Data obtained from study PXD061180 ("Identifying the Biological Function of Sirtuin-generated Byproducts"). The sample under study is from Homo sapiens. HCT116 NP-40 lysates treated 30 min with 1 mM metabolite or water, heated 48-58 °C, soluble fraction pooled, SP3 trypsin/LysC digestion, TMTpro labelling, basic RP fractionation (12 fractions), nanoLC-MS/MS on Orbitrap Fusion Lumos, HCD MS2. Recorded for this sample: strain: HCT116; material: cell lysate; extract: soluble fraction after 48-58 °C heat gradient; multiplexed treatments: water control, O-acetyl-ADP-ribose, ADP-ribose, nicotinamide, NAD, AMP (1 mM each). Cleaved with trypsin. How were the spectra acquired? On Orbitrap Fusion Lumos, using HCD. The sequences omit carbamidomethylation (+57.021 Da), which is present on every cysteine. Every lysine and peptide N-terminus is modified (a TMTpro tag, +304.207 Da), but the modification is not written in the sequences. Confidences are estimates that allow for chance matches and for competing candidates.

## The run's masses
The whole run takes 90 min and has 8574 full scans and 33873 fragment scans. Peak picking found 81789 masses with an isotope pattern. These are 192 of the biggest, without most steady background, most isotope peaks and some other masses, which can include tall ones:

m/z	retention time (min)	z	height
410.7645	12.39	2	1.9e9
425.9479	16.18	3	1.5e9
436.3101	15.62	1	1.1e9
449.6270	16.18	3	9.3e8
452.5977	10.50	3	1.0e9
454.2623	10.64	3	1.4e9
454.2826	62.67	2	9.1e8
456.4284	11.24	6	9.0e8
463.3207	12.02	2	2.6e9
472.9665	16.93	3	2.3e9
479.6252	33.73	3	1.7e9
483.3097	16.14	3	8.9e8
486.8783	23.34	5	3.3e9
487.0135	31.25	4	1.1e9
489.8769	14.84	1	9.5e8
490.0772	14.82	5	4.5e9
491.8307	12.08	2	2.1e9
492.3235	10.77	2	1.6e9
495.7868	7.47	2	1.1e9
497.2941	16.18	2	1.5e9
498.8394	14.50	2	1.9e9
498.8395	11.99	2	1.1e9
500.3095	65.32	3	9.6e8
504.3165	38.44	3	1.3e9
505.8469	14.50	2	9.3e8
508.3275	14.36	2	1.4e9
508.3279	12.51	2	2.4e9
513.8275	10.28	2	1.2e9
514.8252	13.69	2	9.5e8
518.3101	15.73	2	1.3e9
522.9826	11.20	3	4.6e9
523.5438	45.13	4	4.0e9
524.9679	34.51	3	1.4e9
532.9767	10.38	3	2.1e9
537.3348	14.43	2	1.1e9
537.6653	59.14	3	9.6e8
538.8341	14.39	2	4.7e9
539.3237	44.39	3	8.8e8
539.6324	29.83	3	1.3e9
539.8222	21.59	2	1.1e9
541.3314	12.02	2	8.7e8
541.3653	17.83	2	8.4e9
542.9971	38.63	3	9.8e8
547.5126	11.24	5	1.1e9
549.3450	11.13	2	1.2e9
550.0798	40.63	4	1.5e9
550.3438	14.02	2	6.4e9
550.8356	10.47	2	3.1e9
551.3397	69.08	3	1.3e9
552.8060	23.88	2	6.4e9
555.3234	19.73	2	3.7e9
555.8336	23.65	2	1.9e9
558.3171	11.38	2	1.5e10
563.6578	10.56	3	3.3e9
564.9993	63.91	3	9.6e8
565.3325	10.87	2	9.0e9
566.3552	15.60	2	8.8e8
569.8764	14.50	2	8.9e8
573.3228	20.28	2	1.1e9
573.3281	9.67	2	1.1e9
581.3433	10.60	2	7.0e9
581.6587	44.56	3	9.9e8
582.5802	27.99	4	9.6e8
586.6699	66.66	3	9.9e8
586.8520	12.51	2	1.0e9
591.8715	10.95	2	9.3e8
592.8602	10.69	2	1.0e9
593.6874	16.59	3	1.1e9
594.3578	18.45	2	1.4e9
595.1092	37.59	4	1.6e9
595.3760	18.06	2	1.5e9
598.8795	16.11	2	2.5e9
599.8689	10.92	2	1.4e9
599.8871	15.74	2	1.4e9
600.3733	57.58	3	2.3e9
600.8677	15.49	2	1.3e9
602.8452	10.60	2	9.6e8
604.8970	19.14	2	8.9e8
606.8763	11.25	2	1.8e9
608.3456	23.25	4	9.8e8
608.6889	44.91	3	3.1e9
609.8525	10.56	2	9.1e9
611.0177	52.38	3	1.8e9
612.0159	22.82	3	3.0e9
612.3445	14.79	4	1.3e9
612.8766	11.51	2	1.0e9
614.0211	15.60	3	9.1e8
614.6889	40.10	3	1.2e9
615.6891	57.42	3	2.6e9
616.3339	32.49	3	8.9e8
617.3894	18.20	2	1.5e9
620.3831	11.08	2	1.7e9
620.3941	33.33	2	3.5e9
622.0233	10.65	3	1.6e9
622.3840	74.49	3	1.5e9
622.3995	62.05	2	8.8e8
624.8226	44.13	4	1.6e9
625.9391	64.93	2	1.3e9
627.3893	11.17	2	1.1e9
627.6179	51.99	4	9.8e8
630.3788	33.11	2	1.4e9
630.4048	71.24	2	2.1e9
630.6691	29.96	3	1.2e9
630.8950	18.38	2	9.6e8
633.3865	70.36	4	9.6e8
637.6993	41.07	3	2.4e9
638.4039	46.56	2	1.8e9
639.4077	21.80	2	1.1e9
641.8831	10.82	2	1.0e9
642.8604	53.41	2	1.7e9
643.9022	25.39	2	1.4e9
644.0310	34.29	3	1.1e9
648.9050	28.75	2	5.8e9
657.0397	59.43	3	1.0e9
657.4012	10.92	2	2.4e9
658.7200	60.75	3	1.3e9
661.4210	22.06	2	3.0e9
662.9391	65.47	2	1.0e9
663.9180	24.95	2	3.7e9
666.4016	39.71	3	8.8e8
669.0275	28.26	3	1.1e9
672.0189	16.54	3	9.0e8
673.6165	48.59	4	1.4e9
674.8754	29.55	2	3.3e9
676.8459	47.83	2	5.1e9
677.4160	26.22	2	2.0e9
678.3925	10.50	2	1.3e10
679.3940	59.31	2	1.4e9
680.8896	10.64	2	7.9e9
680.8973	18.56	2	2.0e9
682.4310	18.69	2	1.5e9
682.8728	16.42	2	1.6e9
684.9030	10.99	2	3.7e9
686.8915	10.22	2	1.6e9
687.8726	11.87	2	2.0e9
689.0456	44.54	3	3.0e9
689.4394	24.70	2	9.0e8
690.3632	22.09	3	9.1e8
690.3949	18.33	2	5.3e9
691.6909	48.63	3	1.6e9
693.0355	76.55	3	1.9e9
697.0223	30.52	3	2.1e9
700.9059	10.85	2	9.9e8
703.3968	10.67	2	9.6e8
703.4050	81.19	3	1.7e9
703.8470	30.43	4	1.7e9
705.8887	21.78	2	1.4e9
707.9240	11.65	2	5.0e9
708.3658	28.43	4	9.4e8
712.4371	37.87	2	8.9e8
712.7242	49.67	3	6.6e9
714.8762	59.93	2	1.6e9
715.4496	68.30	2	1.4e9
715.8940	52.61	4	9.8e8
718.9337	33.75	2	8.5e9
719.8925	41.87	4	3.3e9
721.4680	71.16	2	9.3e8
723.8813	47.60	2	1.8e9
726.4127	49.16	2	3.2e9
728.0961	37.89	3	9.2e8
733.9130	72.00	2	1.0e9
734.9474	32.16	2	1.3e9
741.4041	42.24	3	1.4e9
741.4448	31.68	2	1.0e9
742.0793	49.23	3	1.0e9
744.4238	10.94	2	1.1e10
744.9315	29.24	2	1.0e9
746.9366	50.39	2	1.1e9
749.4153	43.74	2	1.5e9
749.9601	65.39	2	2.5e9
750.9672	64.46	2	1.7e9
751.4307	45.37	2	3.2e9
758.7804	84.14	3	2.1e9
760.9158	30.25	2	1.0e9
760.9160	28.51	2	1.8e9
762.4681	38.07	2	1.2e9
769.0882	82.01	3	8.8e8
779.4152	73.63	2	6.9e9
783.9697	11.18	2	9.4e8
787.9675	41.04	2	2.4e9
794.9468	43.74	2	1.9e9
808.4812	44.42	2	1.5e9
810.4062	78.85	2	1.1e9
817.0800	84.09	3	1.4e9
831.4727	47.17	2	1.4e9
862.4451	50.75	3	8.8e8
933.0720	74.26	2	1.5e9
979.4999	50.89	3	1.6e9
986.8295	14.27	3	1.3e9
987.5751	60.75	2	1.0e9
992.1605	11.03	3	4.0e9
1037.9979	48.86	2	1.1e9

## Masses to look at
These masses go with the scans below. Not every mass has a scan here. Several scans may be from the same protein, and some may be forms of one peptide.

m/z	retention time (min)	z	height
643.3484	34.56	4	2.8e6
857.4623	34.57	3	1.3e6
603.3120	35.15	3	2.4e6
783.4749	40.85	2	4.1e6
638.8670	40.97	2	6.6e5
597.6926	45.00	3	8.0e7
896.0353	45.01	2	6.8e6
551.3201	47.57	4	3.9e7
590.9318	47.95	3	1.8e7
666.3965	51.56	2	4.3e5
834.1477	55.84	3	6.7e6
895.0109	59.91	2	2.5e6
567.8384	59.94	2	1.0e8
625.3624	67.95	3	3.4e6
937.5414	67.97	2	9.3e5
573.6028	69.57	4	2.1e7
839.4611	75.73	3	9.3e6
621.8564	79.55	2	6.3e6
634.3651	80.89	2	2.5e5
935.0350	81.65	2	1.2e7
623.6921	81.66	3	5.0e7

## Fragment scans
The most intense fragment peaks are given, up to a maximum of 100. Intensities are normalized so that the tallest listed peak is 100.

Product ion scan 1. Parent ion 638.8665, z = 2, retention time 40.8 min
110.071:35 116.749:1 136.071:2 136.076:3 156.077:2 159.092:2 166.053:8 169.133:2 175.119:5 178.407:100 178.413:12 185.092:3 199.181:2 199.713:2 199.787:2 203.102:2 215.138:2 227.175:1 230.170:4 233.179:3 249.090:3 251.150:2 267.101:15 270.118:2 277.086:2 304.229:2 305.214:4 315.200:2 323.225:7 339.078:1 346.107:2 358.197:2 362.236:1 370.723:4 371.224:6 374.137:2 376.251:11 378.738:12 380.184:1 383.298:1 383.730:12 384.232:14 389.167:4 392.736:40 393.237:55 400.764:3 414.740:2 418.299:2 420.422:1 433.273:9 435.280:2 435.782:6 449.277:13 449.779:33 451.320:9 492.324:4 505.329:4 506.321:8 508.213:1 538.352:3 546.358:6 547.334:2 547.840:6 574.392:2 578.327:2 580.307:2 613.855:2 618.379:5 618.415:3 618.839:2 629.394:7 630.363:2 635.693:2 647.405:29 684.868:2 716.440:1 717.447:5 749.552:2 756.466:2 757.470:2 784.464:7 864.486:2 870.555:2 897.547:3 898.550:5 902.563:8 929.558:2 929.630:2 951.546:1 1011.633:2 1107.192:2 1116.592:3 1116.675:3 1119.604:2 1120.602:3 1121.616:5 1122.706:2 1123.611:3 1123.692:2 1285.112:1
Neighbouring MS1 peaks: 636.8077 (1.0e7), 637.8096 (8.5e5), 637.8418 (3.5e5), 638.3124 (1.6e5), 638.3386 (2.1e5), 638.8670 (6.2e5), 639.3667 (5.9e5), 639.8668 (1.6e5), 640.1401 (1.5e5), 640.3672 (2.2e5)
Ion assignments: 110.07 (immonium H) | 166.05 (y1) | 203.10 (y2-CH4SO) | 249.09 (y2-H2O) | 267.10 (y2) | 305.21 (tag ion) | 376.25 (b1) | 380.18 (y3) | 383.73 (b5-H2O++) | 392.74 (b5++) | 433.27 (b2) | 449.28 (b6++) | 546.36 (b3) | 547.33 (b8-H2O++) | 629.39 (b4-H2O) | 647.41 (b4) | 756.47 (a5) | 784.46 (b5) | 897.55 (b6)
Leading candidate: AGLTHIITM[Oxidation]
Estimated confidence: possible, 50%
Lower-ranked matches: AGLTHLITM[Oxidation], possible, 50%
I/L variants: identical fragment masses.
Protein: Phosphoribosyl pyrophosphate synthase-associated protein 2 (PRPSAP2, O60256) (or a close relative)

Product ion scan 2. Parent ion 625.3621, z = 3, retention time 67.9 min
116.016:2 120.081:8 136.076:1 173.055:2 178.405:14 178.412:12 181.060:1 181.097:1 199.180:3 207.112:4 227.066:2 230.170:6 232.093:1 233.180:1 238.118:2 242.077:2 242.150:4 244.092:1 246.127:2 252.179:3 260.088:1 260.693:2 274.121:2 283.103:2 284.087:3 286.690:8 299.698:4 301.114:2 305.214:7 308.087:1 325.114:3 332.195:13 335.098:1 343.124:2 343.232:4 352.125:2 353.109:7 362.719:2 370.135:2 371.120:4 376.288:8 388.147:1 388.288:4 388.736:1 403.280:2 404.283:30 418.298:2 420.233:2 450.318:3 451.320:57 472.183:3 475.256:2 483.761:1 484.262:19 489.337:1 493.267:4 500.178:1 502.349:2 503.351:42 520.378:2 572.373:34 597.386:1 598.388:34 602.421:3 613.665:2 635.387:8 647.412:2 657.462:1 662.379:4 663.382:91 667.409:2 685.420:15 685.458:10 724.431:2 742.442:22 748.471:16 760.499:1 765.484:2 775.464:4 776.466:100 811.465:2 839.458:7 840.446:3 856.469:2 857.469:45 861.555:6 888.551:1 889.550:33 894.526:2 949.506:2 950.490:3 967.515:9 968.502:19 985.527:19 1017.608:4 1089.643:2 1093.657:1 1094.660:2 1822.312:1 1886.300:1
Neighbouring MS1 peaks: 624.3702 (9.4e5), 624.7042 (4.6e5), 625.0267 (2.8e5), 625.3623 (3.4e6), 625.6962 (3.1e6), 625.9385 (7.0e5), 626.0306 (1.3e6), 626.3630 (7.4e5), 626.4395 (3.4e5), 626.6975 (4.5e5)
Ion assignments: 120.08 (immonium F) | 173.06 (int(N[Deamidated]G)) | 242.08 (int(N[Deamidated]GS-H2O)) | 242.15 (int(IQ)) | 244.09 (int(QN[Deamidated])) | 246.13 (int(CL-CO)) | 260.09 (int(N[Deamidated]GS)) | 274.12 (int(CL)) | 299.70 (y2++) | 301.11 (int(QN[Deamidated]G)) | 305.21 (tag ion) | 362.72 (y4-H2O++) | 376.29 (a1) | 388.15 (int(QN[Deamidated]GS)) | 404.28 (b1) | 420.23 (y5-H2O++) | 451.32 (y1) | 484.26 (y6-H2O++) | 493.27 (y6++) | 503.35 (b2) | 598.39 (y2) | 635.39 (a3) | 663.38 (b3) | 667.41 (y3-H2O) | 685.42 (y3) | 724.43 (y4-H2O) | 742.44 (y4) | 748.47 (a4) | 776.47 (b4) | 839.46 (y5-H2O) | 840.45 (y5-NH3) | 857.47 (y5) | 861.56 (a5) | 889.55 (b5) | 967.52 (y6-H2O) | 968.50 (y6-NH3) | 985.53 (y6) | 1017.61 (b6)
Leading candidate: VVCLIQN[Deamidated]GSFK
Estimated confidence: confident, 99%
Protein: Signal recognition particle subunit SRP72 (SRP72, O76094)

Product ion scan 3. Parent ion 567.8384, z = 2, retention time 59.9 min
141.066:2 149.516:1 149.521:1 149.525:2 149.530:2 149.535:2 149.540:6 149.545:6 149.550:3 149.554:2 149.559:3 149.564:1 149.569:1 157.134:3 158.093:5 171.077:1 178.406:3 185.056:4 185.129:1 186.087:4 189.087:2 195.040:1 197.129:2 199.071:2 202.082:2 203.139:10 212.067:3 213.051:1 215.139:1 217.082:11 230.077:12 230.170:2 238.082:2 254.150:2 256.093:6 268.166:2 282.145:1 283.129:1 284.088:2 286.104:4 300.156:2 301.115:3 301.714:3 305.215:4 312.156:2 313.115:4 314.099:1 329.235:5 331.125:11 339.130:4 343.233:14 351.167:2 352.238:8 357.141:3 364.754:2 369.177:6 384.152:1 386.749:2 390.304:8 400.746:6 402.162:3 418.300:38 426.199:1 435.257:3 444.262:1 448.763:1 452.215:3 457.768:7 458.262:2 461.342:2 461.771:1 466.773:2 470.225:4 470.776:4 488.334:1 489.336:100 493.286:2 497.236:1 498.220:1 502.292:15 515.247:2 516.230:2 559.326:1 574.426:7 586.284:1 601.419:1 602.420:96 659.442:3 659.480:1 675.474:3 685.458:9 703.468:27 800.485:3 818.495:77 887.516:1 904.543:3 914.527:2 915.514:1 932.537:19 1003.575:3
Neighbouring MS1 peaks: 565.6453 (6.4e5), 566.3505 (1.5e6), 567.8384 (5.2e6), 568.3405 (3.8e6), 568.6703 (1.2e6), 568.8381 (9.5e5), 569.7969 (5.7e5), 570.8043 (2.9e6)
Ion assignments: 158.09 (int(NA-CO)) | 185.13 (y2-H2O) | 186.09 (int(NA)) | 189.09 (int(TD-CO)) | 197.13 (int(LT-H2O)) | 199.07 (int(TD-H2O)) | 202.08 (int(DN-CO)) | 203.14 (y2) | 215.14 (int(LT)) | 217.08 (int(TD)) | 230.08 (int(DN)) | 300.16 (y3-NH3) | 301.12 (int(DNA)) | 305.22 (tag ion) | 313.12 (int(TDN-H2O)) | 331.13 (int(TDN)) | 390.30 (a1) | 402.16 (int(TDNA)) | 418.30 (b1) | 461.34 (a2) | 489.34 (b2) | 515.25 (y5-H2O) | 516.23 (y5-NH3) | 559.33 (parent-NH3++) | 574.43 (a3) | 602.42 (b3) | 675.47 (a4) | 685.46 (b4-H2O) | 703.47 (b4) | 800.49 (b5-H2O) | 818.50 (b5) | 904.54 (a6) | 914.53 (b6-H2O) | 915.51 (b6-NH3) | 932.54 (b6) | 1003.58 (b7)
Leading candidate: IALTDNAL
Estimated confidence: confident, 99%
Protein: Large ribosomal subunit protein uL30 (RPL7, P18124)

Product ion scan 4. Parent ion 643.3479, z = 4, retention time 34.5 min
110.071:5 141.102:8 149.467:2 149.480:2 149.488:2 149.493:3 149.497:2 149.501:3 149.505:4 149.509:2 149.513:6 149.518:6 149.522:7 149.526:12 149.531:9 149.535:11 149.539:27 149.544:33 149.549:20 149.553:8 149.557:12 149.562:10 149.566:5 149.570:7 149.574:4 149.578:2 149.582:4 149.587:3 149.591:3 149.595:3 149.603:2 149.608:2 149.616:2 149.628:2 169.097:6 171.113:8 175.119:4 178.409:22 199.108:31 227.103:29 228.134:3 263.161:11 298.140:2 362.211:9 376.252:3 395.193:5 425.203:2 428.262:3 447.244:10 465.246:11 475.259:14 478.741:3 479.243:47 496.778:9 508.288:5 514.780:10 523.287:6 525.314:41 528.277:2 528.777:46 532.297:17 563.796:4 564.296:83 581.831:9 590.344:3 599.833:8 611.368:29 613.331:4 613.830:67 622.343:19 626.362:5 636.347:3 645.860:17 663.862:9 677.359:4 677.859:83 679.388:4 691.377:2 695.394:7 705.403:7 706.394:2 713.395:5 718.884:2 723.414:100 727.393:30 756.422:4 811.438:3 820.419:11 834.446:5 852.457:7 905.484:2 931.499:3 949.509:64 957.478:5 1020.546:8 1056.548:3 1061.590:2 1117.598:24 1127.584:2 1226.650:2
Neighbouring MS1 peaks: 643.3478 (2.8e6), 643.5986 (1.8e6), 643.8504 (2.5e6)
Ion assignments: 110.07 (immonium H) | 141.10 (int(PA-CO)) | 169.10 (int(PA)) | 171.11 (int(VA)) | 175.12 (y1) | 199.11 (int(PT)) | 227.10 (int(PE)) | 228.13 (int(VQ)) | 263.16 (y5++) | 298.14 (int(PAE)) | 362.21 (y7++) | 376.25 (b1) | 395.19 (int(PAPE)) | 425.20 (int(PEPT)) | 428.26 (y4) | 475.26 (y9++) | 479.24 (b6++) | 508.29 (y5-NH3) | 523.29 (b2) | 525.31 (y5) | 528.78 (b7++) | 564.30 (b8++) | 599.83 (y12-H2O++) | 613.83 (b9++) | 626.36 (y6) | 663.86 (y13-H2O++) | 677.86 (b10++) | 691.38 (b4) | 705.40 (y7-H2O) | 706.39 (y7-NH3) | 713.40 (y14-H2O++) | 718.88 (b11-NH3++) | 723.41 (y7) | 727.39 (b11++) | 756.42 (b5-CH4SO) | 811.44 (b13++) | 820.42 (b5) | 834.45 (y8-H2O) | 852.46 (y8) | 931.50 (y9-H2O) | 949.51 (y9) | 957.48 (b6) | 1020.55 (y10) | 1056.55 (b7) | 1117.60 (y11) | 1127.58 (b8) | 1226.65 (b9)
Leading candidate: AM[Oxidation]PAEHVAVQVPAPEPTPGPVR
Estimated confidence: confident, 99%
Protein: Probable ATP-dependent RNA helicase DDX20 (DDX20, Q9UHI6)

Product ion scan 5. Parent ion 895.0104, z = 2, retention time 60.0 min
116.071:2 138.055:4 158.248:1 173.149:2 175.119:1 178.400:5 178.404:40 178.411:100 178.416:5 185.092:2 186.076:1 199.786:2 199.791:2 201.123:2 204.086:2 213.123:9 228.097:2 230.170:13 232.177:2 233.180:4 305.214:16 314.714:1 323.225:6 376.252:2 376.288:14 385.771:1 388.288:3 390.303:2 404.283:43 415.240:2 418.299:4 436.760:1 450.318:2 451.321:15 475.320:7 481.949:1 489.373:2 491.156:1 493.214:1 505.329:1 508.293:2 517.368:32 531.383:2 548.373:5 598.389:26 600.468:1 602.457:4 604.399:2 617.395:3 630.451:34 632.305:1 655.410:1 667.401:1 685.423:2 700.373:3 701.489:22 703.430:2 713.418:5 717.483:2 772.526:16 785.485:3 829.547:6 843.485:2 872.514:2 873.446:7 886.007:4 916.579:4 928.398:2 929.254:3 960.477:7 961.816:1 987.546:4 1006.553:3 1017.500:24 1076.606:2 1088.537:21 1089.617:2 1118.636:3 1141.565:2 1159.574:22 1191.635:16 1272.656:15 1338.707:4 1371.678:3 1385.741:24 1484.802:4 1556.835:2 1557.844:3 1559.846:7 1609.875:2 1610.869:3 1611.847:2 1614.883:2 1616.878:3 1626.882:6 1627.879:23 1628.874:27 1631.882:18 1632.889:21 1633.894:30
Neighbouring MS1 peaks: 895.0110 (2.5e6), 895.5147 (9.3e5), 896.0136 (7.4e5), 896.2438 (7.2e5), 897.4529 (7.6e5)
Ion assignments: 305.21 (tag ion) | 376.29 (a1) | 404.28 (b1) | 451.32 (y1) | 489.37 (a2) | 517.37 (b2) | 598.39 (y2) | 602.46 (a3) | 630.45 (b3) | 701.49 (b4) | 713.42 (y3) | 772.53 (b5) | 829.55 (b6) | 873.45 (y4) | 886.01 (parent-H2O++) | 916.58 (b7) | 960.48 (y5) | 1017.50 (y6) | 1076.61 (b8) | 1088.54 (y7) | 1141.57 (y8-H2O) | 1159.57 (y8) | 1191.64 (b9) | 1272.66 (y9) | 1338.71 (b10) | 1385.74 (y10)
Leading candidate: VLLAAGSCDFK
Estimated confidence: confident, 99%
Protein: Actin-related protein 2/3 complex subunit 1A (ARPC1A, Q92747) (or a close relative)

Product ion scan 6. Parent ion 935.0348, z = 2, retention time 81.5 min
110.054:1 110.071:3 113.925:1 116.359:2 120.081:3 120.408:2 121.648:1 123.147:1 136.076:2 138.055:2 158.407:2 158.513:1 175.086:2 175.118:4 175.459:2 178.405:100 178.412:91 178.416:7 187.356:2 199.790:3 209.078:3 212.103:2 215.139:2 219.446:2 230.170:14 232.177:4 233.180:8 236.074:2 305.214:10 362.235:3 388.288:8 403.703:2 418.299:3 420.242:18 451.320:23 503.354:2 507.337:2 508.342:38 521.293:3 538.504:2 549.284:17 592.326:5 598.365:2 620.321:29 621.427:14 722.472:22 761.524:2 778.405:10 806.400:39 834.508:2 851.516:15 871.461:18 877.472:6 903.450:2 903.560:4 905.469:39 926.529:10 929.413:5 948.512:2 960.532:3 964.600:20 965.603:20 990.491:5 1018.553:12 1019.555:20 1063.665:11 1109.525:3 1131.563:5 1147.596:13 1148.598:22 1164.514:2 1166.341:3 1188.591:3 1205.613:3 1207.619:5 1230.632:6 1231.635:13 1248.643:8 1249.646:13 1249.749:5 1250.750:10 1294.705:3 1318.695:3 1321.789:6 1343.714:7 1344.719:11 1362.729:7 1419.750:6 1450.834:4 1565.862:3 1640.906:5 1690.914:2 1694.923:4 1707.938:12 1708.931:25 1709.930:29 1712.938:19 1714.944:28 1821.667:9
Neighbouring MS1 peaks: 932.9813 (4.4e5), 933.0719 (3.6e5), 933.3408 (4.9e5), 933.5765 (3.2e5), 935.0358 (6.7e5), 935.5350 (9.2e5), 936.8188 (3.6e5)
Ion assignments: 305.21 (tag ion) | 420.24 (b1) | 451.32 (y1) | 508.34 (y2) | 521.29 (a2) | 549.28 (b2) | 592.33 (a3) | 620.32 (b3) | 621.43 (y3) | 722.47 (y4) | 778.41 (a4) | 806.40 (b4) | 851.52 (y5) | 877.47 (a5) | 905.47 (b5) | 926.53 (parent-NH3++) | 964.60 (y6) | 965.60 (y6 13C) | 1018.55 (b6) | 1063.67 (y7) | 1147.60 (b7) | 1230.63 (b8-H2O) | 1248.64 (b8) | 1249.75 (y8) | 1343.71 (b9-H2O)
Leading candidate: DEAWVLETIGK
Estimated confidence: confident, 99%
Protein: Secernin-1 (SCRN1, Q12765)

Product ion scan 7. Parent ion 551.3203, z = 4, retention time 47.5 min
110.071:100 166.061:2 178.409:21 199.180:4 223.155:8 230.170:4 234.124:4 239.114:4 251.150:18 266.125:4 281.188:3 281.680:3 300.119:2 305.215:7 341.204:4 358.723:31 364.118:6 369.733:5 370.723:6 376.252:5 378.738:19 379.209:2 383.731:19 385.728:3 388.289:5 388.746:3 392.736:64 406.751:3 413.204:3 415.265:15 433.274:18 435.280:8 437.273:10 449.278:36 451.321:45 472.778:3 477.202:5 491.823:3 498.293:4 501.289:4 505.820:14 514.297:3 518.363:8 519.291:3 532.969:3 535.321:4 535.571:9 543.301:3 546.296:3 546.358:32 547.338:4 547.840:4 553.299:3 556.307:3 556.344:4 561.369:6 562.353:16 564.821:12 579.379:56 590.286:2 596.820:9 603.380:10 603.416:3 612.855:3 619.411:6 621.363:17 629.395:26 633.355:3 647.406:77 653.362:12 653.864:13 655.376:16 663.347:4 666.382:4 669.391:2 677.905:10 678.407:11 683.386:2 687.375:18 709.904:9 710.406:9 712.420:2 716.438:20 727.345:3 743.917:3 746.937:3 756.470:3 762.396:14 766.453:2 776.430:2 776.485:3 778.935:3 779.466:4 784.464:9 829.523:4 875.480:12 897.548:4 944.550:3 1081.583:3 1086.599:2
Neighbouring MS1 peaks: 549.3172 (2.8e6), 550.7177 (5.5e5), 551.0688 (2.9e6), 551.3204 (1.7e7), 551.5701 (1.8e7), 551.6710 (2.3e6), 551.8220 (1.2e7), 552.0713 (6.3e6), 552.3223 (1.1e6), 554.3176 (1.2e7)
Ion assignments: 110.07 (immonium H) | 223.16 (int(HL-CO)) | 239.11 (int(TH)) | 251.15 (int(HL)) | 266.13 (int(HQ)) | 281.68 (y2-NH3++) | 305.22 (tag ion) | 358.72 (y3++) | 364.12 (int(TM[Oxidation]D)) | 376.25 (b1) | 379.21 (int(LHQ)) | 383.73 (b5-H2O++) | 392.74 (b5++) | 406.75 (y4-NH3++) | 415.27 (y4++) | 433.27 (b2) | 449.28 (b6++) | 451.32 (y1) | 472.78 (y5++) | 477.20 (int(ITM[Oxidation]D)) | 505.82 (b7++) | 514.30 (y6-CH4SO++) | 518.36 (a3) | 519.29 (y10+++) | 535.32 (parent-CH4SO++++) | 535.57 (parent-CH4SO++++ 13C) | 546.30 (y6++) | 546.36 (b3) | 547.34 (b8-H2O++) | 547.84 (b8-H2O++ 13C) | 556.34 (b8++) | 561.37 (y2-H2O) | 562.35 (y2-NH3) | 564.82 (y7-CH4SO++) | 579.38 (y2) | 596.82 (y7++) | 619.41 (a4) | 621.36 (y8-CH4SO++) | 629.40 (b4-H2O) | 647.41 (b4) | 653.36 (y8++) | 653.86 (y8++ 13C) | 677.91 (y9-CH4SO++) | 678.41 (y9-CH4SO++ 13C) | 687.38 (b10++) | 709.90 (y9++) | 710.41 (y9++ 13C) | 716.44 (y3) | 743.92 (b11++) | 756.47 (a5) | 766.45 (b5-H2O) | 784.46 (b5) | 829.52 (y4) | 897.55 (b6) | 944.55 (y5)
Leading candidate: AGLTHLITM[Oxidation]DLHQK
Estimated confidence: likely, 65%
Lower-ranked matches: AGLTHIITM[Oxidation]DLHQK, unlikely, 35%
I/L variants: identical fragment masses.
Protein: Phosphoribosyl pyrophosphate synthase-associated protein 2 (PRPSAP2, O60256) (or a close relative)

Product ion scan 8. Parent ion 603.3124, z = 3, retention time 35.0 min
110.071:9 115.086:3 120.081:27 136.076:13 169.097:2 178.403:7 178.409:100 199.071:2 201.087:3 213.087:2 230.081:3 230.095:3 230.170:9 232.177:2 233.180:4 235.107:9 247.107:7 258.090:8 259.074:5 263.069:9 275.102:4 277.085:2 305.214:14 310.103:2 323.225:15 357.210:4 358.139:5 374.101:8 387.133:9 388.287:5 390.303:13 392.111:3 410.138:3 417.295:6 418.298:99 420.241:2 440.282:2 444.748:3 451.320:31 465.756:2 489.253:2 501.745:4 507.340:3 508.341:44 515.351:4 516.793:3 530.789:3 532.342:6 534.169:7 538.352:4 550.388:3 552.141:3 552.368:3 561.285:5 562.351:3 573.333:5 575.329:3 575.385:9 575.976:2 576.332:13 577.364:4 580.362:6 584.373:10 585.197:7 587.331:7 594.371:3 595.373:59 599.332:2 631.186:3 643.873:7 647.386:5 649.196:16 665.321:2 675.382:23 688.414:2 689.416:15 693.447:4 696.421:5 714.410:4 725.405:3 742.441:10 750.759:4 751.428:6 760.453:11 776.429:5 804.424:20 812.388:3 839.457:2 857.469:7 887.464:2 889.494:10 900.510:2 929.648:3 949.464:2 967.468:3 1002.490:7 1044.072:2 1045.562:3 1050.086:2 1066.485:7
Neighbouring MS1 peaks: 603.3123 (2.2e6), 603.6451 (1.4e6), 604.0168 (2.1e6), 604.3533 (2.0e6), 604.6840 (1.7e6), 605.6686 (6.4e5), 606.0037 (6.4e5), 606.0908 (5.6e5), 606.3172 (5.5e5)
Ion assignments: 120.08 (immonium F) | 230.10 (int(PC-CO)) | 235.11 (int(FS)) | 258.09 (int(PC)) | 259.07 (int(EM[Oxidation]-H2O)) | 263.07 (int(M[Oxidation]D)) | 277.09 (int(EM[Oxidation])) | 305.21 (tag ion) | 374.10 (int(EM[Oxidation]D-H2O)) | 387.13 (int(PCE)) | 390.30 (a1) | 392.11 (int(EM[Oxidation]D)) | 410.14 (int(M[Oxidation]DF)) | 418.30 (b1) | 451.32 (y1) | 508.34 (y2) | 515.35 (b2) | 534.17 (int(PCEM[Oxidation])) | 552.14 (int(CEM[Oxidation]D)) | 577.36 (y3-H2O) | 595.37 (y3) | 647.39 (a3) | 649.20 (int(PCEM[Oxidation]D)) | 675.38 (b3) | 742.44 (y4) | 776.43 (a4) | 804.42 (b4) | 839.46 (y5-H2O) | 857.47 (y5) | 887.46 (b5-CH4SO) | 1002.49 (b6-CH4SO) | 1066.49 (b6)
Leading candidate: LPCEM[Oxidation]DFSGK
Estimated confidence: confident, 99%
Protein: Glycine dehydrogenase (decarboxylating), mitochondrial (GLDC, P23378)

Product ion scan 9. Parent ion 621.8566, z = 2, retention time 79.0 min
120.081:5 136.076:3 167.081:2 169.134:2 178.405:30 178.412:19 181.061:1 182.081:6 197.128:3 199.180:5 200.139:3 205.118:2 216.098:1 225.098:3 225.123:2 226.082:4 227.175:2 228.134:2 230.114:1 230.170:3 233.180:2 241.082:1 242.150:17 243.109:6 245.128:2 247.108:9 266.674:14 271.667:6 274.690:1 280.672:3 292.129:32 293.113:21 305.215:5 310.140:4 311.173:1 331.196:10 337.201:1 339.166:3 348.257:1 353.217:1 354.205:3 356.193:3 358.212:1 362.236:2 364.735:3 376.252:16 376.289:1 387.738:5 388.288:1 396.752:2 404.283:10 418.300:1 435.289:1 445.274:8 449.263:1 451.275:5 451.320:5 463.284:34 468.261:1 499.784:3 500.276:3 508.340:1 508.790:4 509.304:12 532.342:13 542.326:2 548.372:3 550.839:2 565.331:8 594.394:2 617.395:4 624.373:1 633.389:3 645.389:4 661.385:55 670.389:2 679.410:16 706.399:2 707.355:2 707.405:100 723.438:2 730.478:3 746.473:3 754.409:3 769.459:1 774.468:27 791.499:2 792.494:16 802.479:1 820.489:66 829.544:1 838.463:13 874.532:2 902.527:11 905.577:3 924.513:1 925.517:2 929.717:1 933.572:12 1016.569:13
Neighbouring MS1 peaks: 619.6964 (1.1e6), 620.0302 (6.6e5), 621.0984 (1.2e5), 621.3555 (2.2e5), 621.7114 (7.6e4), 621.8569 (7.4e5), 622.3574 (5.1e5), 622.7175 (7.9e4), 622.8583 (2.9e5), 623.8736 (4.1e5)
Ion assignments: 120.08 (immonium F) | 136.08 (immonium Y) | 182.08 (y1) | 292.13 (y2-H2O) | 293.11 (y2-NH3) | 305.22 (tag ion) | 310.14 (y2) | 348.26 (a1) | 358.21 (int(PFL)) | 376.25 (b1) | 435.29 (a2) | 445.27 (b2-H2O) | 463.28 (b2) | 532.34 (a3) | 542.33 (b3-H2O) | 679.41 (a4) | 707.41 (b4) | 792.49 (a5) | 802.48 (b5-H2O) | 820.49 (b5) | 905.58 (a6) | 933.57 (b6)
Leading candidate: ASPFLLQY
Estimated confidence: confident, 99%
Protein: Phosphoribosyl pyrophosphate synthase-associated protein 2 (PRPSAP2, O60256) (or a close relative)

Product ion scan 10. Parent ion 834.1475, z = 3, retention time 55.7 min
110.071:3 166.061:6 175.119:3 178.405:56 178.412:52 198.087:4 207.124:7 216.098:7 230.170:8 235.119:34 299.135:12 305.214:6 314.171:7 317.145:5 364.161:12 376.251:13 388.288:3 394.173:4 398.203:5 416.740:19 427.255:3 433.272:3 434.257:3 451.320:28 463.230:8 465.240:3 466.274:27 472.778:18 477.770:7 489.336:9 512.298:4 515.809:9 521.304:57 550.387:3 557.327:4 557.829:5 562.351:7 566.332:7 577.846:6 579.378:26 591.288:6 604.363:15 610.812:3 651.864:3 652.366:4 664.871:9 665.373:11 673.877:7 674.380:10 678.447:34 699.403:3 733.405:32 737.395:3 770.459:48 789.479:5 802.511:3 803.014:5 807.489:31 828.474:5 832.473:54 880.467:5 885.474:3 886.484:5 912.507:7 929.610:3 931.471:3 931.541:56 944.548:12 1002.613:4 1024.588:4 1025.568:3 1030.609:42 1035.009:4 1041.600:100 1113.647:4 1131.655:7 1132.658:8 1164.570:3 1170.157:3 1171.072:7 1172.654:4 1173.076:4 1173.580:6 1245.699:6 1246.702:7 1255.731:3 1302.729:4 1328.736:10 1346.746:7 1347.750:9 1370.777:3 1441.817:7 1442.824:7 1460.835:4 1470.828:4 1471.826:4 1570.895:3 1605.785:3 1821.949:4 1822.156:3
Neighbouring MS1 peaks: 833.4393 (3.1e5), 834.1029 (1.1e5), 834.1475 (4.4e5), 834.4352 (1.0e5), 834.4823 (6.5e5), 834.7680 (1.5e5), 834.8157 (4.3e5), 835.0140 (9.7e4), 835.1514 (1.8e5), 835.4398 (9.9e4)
Ion assignments: 110.07 (immonium H) | 198.09 (int(TN-H2O)) | 207.12 (int(PH-CO)) | 216.10 (int(TN)) | 235.12 (int(PH)) | 299.14 (int(TNT-H2O)) | 305.21 (tag ion) | 317.15 (int(TNT)) | 364.16 (int(PHE)) | 376.25 (b1) | 427.26 (int(EVVV)) | 451.32 (y1) | 463.23 (int(PHEV)) | 472.78 (y5++) | 489.34 (b2) | 512.30 (y6-H2O++) | 521.30 (y6++) | 562.35 (y2-NH3) | 577.85 (y7++) | 579.38 (y2) | 591.29 (int(PHEVQ)) | 604.36 (b3) | 678.45 (y3) | 733.41 (b4) | 789.48 (y4-H2O) | 807.49 (y4) | 828.47 (parent-NH3+++) | 832.47 (b5) | 931.54 (b6) | 944.55 (y5) | 1002.61 (a7) | 1025.57 (b16++) | 1030.61 (b7) | 1041.60 (y6) | 1113.65 (b8-H2O) | 1131.66 (b8) | 1132.66 (b8 13C) | 1245.70 (b9) | 1246.70 (b9 13C) | 1255.73 (y8) | 1328.74 (b10-H2O) | 1346.75 (b10) | 1347.75 (b10 13C) | 1441.82 (b11-H2O) | 1442.82 (b11-H2O 13C) | 1470.83 (y10) | 1471.83 (y10 13C)
Leading candidate: AIDEVVVTNTIPHEVQK
Estimated confidence: confident, 99%
Protein: Phosphoribosyl pyrophosphate synthase-associated protein 2 (PRPSAP2, O60256)

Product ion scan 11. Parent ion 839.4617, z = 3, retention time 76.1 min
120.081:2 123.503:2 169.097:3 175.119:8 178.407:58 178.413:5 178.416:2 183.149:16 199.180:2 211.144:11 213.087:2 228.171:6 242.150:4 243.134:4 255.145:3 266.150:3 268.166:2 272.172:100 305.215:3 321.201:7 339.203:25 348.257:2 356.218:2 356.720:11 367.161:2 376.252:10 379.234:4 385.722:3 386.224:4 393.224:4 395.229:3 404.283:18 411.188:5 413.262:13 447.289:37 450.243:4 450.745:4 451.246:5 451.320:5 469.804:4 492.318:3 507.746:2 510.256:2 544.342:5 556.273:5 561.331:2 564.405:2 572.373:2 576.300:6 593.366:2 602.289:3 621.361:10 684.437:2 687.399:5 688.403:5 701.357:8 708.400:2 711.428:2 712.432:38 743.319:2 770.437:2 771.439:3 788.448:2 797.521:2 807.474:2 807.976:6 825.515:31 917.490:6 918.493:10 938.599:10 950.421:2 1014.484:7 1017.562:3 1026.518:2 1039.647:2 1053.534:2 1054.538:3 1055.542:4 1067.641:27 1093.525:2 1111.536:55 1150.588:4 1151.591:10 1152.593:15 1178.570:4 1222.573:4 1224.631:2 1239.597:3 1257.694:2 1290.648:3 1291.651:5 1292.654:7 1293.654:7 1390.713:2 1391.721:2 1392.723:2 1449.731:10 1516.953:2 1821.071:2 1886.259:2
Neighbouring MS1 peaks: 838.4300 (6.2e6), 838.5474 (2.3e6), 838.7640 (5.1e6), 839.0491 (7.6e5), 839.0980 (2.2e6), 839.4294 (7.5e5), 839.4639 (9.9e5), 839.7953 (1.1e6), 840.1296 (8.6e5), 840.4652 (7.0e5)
Ion assignments: 169.10 (int(AP)) | 175.12 (y1) | 183.15 (int(PL-CO)) | 211.14 (int(PL)) | 213.09 (int(DP)) | 242.15 (int(LQ)) | 243.13 (int(LE)) | 255.15 (y2-NH3) | 266.15 (int(APP)) | 272.17 (y2) | 305.22 (tag ion) | 339.20 (int(PLQ)) | 348.26 (a1) | 356.22 (int(LLE)) | 376.25 (b1) | 379.23 (int(PPAL)) | 411.19 (int(PPTD)) | 447.29 (b2) | 492.32 (int(PPALL)) | 507.75 (y9++) | 510.26 (int(PPTDV)) | 544.34 (b3) | 556.27 (y10++) | 602.29 (y5) | 621.36 (int(PPALLE)) | 684.44 (a5) | 701.36 (y6) | 712.43 (b5) | 797.52 (a6) | 825.52 (b6) | 938.60 (b7) | 1014.48 (y9) | 1039.65 (a8) | 1067.64 (b8) | 1093.53 (y10-H2O) | 1111.54 (y10) | 1222.57 (y11-NH3) | 1239.60 (y11) | 1449.73 (y13)
Leading candidate: AAPPALLEPLQPPTDVSQDPR
Estimated confidence: confident, 99%
Protein: Mediator of RNA polymerase II transcription subunit 25 (MED25, Q71SY5)

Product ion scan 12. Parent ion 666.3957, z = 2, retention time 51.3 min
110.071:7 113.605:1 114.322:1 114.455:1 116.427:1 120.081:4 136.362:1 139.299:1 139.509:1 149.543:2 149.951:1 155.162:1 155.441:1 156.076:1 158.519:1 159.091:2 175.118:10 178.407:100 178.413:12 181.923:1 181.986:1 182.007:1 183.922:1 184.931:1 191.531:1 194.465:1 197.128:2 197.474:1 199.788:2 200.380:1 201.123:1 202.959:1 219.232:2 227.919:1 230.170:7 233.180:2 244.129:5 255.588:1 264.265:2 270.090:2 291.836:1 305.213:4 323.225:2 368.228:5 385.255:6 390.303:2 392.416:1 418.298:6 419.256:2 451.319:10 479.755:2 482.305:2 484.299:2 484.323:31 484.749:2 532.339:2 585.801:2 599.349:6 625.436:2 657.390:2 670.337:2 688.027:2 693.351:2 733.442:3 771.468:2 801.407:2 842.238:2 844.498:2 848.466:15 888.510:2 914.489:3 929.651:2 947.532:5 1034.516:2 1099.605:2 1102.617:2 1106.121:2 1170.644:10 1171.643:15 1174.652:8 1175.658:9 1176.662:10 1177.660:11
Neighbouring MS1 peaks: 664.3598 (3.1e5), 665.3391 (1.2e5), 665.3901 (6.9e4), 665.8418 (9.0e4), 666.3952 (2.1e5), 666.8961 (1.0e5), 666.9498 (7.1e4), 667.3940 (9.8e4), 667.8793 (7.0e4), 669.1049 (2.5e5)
Ion assignments: 175.12 (y1) | 305.21 (tag ion) | 368.23 (y3-NH3) | 385.26 (y3) | 390.30 (a1) | 418.30 (b1) | 484.32 (y4) | 599.35 (y5) | 657.39 (parent-H2O++) | 733.44 (b4) | 801.41 (y7) | 848.47 (b5) | 914.49 (y8) | 947.53 (b6)
Leading candidate: ILSDDVPIR
Estimated confidence: confident, 99%
Protein: UV excision repair protein RAD23 homolog A (RAD23A, P54725)

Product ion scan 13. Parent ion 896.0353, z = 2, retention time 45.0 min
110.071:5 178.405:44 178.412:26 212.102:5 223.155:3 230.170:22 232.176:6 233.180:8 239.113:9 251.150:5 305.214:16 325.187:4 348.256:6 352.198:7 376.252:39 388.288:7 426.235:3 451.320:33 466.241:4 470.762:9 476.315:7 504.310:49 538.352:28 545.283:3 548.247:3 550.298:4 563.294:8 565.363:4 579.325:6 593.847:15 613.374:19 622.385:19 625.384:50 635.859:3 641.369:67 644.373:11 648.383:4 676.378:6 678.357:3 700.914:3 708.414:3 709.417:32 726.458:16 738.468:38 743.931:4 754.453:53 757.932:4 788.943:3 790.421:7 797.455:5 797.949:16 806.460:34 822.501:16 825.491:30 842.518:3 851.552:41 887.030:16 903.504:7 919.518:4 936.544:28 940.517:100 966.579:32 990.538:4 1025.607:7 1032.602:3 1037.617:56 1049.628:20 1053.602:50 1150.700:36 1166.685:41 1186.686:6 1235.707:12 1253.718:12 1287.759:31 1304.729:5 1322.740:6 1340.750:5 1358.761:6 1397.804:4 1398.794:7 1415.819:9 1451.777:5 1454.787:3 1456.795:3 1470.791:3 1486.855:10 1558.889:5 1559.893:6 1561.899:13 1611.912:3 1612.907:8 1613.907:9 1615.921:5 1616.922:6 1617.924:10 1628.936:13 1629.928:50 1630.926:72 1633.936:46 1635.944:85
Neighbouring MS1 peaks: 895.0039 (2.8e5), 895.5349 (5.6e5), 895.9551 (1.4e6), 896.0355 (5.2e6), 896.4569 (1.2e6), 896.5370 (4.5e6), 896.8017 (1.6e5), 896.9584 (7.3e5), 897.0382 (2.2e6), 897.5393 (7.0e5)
Ion assignments: 110.07 (immonium H) | 223.16 (int(HL-CO)) | 251.15 (int(HL)) | 305.21 (tag ion) | 348.26 (a1) | 376.25 (b1) | 451.32 (y1) | 470.76 (b6++) | 476.32 (a2) | 504.31 (b2) | 538.35 (y2) | 613.37 (a3) | 625.38 (y3) | 641.37 (b3) | 708.41 (y10++) | 726.46 (a4) | 738.47 (y4) | 754.45 (b4) | 825.49 (b5) | 851.55 (y5) | 887.03 (parent-H2O++) | 940.52 (b6) | 966.58 (y6) | 1025.61 (a7) | 1037.62 (y7) | 1053.60 (b7) | 1150.70 (y8) | 1166.69 (b8) | 1235.71 (b9-H2O) | 1253.72 (b9) | 1287.76 (y9) | 1322.74 (b10-H2O) | 1340.75 (b10) | 1397.80 (y10-H2O) | 1398.79 (y10-NH3) | 1415.82 (y10)
Leading candidate: AQHLADILSSK
Estimated confidence: confident, 99%
Protein: Probable ATP-dependent RNA helicase DDX20 (DDX20, Q9UHI6)

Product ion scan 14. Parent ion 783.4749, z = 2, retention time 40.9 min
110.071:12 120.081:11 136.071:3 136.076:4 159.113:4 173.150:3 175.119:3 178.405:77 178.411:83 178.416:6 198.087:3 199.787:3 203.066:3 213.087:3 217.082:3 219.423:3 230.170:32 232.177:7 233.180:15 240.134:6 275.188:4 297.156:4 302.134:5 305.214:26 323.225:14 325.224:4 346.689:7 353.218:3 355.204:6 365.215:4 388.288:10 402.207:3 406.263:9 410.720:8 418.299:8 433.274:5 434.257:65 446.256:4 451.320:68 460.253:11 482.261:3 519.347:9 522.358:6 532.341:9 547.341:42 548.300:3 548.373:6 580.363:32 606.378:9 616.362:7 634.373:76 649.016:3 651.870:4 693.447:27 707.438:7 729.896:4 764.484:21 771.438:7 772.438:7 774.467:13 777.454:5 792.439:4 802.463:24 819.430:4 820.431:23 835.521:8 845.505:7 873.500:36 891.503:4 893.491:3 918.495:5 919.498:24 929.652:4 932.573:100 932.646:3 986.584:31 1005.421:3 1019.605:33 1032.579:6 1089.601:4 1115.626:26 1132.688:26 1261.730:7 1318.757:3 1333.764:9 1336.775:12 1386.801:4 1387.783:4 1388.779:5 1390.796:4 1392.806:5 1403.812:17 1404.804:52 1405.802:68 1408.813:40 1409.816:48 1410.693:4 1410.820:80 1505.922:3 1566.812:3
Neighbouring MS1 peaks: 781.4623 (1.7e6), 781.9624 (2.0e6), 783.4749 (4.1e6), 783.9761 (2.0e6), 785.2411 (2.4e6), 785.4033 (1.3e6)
Ion assignments: 240.13 (int(PAA)) | 305.21 (tag ion) | 353.22 (int(PAAL)) | 406.26 (a1) | 434.26 (b1) | 451.32 (y1) | 482.26 (int(PAALE)) | 519.35 (a2) | 547.34 (b2) | 580.36 (y2) | 606.38 (a3) | 616.36 (b3-H2O) | 634.37 (b3) | 693.45 (y3) | 764.48 (y4) | 774.47 (parent-H2O++) | 802.46 (b5) | 835.52 (y5) | 845.51 (a6) | 873.50 (b6) | 932.57 (y6) | 986.58 (b7) | 1019.61 (y7) | 1115.63 (b8) | 1132.69 (y8)
Leading candidate: ELSPAALEK
Estimated confidence: confident, 99%
Protein: Surfeit locus protein 6 (SURF6, O75683)

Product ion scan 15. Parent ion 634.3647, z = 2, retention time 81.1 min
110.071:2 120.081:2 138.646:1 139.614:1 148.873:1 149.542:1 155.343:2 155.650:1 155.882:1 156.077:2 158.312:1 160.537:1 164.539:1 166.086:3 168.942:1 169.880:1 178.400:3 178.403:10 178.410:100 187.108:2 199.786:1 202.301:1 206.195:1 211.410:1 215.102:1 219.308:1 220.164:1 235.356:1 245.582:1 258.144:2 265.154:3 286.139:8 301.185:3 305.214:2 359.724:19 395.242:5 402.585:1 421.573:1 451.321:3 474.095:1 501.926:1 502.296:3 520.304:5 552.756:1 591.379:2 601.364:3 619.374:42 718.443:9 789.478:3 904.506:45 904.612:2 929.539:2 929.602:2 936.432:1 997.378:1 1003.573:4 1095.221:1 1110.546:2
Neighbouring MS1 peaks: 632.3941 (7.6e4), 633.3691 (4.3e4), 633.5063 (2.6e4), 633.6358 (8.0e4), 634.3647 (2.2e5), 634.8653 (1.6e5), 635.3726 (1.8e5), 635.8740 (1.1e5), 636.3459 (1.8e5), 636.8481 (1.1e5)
Ion assignments: 120.08 (immonium F) | 166.09 (y1) | 265.15 (y2) | 286.14 (int(VAD)) | 305.21 (tag ion) | 502.30 (b3-H2O) | 520.30 (b3) | 591.38 (a4) | 601.36 (b4-H2O) | 619.37 (b4) | 718.44 (b5) | 789.48 (b6) | 904.51 (b7) | 1003.57 (b8)
Leading candidate: AGSVVADVVF
Estimated confidence: confident, 99%
Protein: Mediator of RNA polymerase II transcription subunit 25 (MED25, Q71SY5)

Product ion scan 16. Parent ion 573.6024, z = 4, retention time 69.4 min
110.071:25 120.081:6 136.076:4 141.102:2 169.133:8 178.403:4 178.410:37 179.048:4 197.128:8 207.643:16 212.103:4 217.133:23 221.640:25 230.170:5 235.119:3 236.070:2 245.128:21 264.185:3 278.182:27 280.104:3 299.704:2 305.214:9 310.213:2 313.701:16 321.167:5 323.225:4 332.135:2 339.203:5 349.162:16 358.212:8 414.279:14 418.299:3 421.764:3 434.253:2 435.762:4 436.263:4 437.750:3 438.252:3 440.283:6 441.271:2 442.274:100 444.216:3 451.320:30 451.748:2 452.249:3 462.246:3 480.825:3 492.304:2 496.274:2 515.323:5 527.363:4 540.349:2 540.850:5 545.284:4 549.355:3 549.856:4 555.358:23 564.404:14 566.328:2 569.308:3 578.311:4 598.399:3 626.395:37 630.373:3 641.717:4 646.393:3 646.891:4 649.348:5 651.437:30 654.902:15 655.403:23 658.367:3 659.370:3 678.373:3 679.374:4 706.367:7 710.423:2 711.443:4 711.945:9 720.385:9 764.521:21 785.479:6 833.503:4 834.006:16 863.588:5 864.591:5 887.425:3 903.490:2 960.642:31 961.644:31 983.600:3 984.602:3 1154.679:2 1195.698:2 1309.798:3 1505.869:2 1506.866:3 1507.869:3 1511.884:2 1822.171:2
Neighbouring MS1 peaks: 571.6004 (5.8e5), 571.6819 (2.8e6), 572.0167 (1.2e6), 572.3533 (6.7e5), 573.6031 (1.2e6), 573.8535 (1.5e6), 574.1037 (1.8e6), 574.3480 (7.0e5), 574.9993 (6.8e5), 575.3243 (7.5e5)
Ion assignments: 110.07 (immonium H) | 120.08 (immonium F) | 169.13 (int(PV-CO)) | 197.13 (int(PV)) | 212.10 (int(PN)) | 217.13 (int(PF-CO)) | 221.64 (b1++) | 235.12 (int(HP)) | 245.13 (int(PF)) | 278.18 (b2++) | 305.21 (tag ion) | 310.21 (int(PVI)) | 313.70 (b3++) | 349.16 (int(PNH)) | 358.21 (int(PFL)) | 414.28 (a1) | 435.76 (b5++) | 442.27 (b1) | 451.32 (y1) | 462.25 (int(LPNH)) | 480.83 (y6++) | 492.30 (b6++) | 527.36 (a2) | 540.35 (y7-H2O++) | 545.28 (int(PNHPV)) | 549.36 (y7++) | 549.86 (y7++ 13C) | 555.36 (b2) | 564.40 (y2) | 569.31 (int(PFLPN)) | 598.40 (a3) | 626.40 (b3) | 646.39 (y9-NH3++) | 651.44 (y3) | 654.90 (y9++) | 655.40 (y9++ 13C) | 658.37 (int(PNHPVI)) | 706.37 (int(PFLPNH)) | 711.44 (y10++) | 764.52 (y4) | 833.50 (y12++) | 863.59 (y5) | 864.59 (y5 13C) | 960.64 (y6) | 961.64 (y6 13C) | 983.60 (b6) | 984.60 (b6 13C)
Leading candidate: HLAPFLPNHPVISLK
Estimated confidence: confident, 99%
Protein: Glycine dehydrogenase (decarboxylating), mitochondrial (GLDC, P23378)

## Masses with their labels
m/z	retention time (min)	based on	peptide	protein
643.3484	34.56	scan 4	AM[Oxidation]PAEHVAVQVPAPEPTPGPVR	DDX20
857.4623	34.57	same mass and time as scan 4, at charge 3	AM[Oxidation]PAEHVAVQVPAPEPTPGPVR	DDX20
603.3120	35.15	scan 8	LPCEM[Oxidation]DFSGK	GLDC
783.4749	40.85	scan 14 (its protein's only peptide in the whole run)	ELSPAALEK	SURF6 (rests on one peptide)
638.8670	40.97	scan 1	AGLTHIITM[Oxidation] (I or L uncertain)	PRPSAP2 (or a close relative)
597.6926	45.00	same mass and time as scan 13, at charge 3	AQHLADILSSK	DDX20
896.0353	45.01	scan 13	AQHLADILSSK	DDX20
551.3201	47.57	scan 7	AGLTHLITM[Oxidation]DLHQK (I or L uncertain)	PRPSAP2 (or a close relative)
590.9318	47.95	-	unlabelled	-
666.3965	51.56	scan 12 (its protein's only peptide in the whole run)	ILSDDVPIR	RAD23A (rests on one peptide)
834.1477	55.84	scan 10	AIDEVVVTNTIPHEVQK	PRPSAP2
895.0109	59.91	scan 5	VLLAAGSCDFK	ARPC1A (or a close relative)
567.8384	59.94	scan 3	IALTDNAL	RPL7
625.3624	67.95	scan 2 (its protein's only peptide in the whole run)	VVCLIQN[Deamidated]GSFK	SRP72 (rests on one peptide)
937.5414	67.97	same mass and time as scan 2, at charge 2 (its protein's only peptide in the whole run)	VVCLIQN[Deamidated]GSFK	SRP72 (rests on one peptide)
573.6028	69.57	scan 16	HLAPFLPNHPVISLK	GLDC
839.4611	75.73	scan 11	AAPPALLEPLQPPTDVSQDPR	MED25
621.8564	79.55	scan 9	ASPFLLQY	PRPSAP2 (or a close relative)
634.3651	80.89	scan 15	AGSVVADVVF	MED25
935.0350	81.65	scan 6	DEAWVLETIGK	SCRN1
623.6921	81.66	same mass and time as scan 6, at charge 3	DEAWVLETIGK	SCRN1

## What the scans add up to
- Scans 1, 7, 9 and 10: 4 peptides of Phosphoribosyl pyrophosphate synthase-associated protein 2 (PRPSAP2, O60256). These scans cover residues 137-150, 165-172 and 314-330 of its 369 residues. 3 of the peptides could also come from a close relative.
- Scans 4 and 13: 2 peptides of Probable ATP-dependent RNA helicase DDX20 (DDX20, Q9UHI6). These scans cover residues 17-38 and 322-332 of its 824 residues.
- Scans 8 and 16: 2 peptides of Glycine dehydrogenase (decarboxylating), mitochondrial (GLDC, P23378). These scans cover residues 248-257 and 775-789 of its 1020 residues.
- Scans 11 and 15: 2 peptides of Mediator of RNA polymerase II transcription subunit 25 (MED25, Q71SY5). These scans cover residues 11-20 and 198-218 of its 747 residues.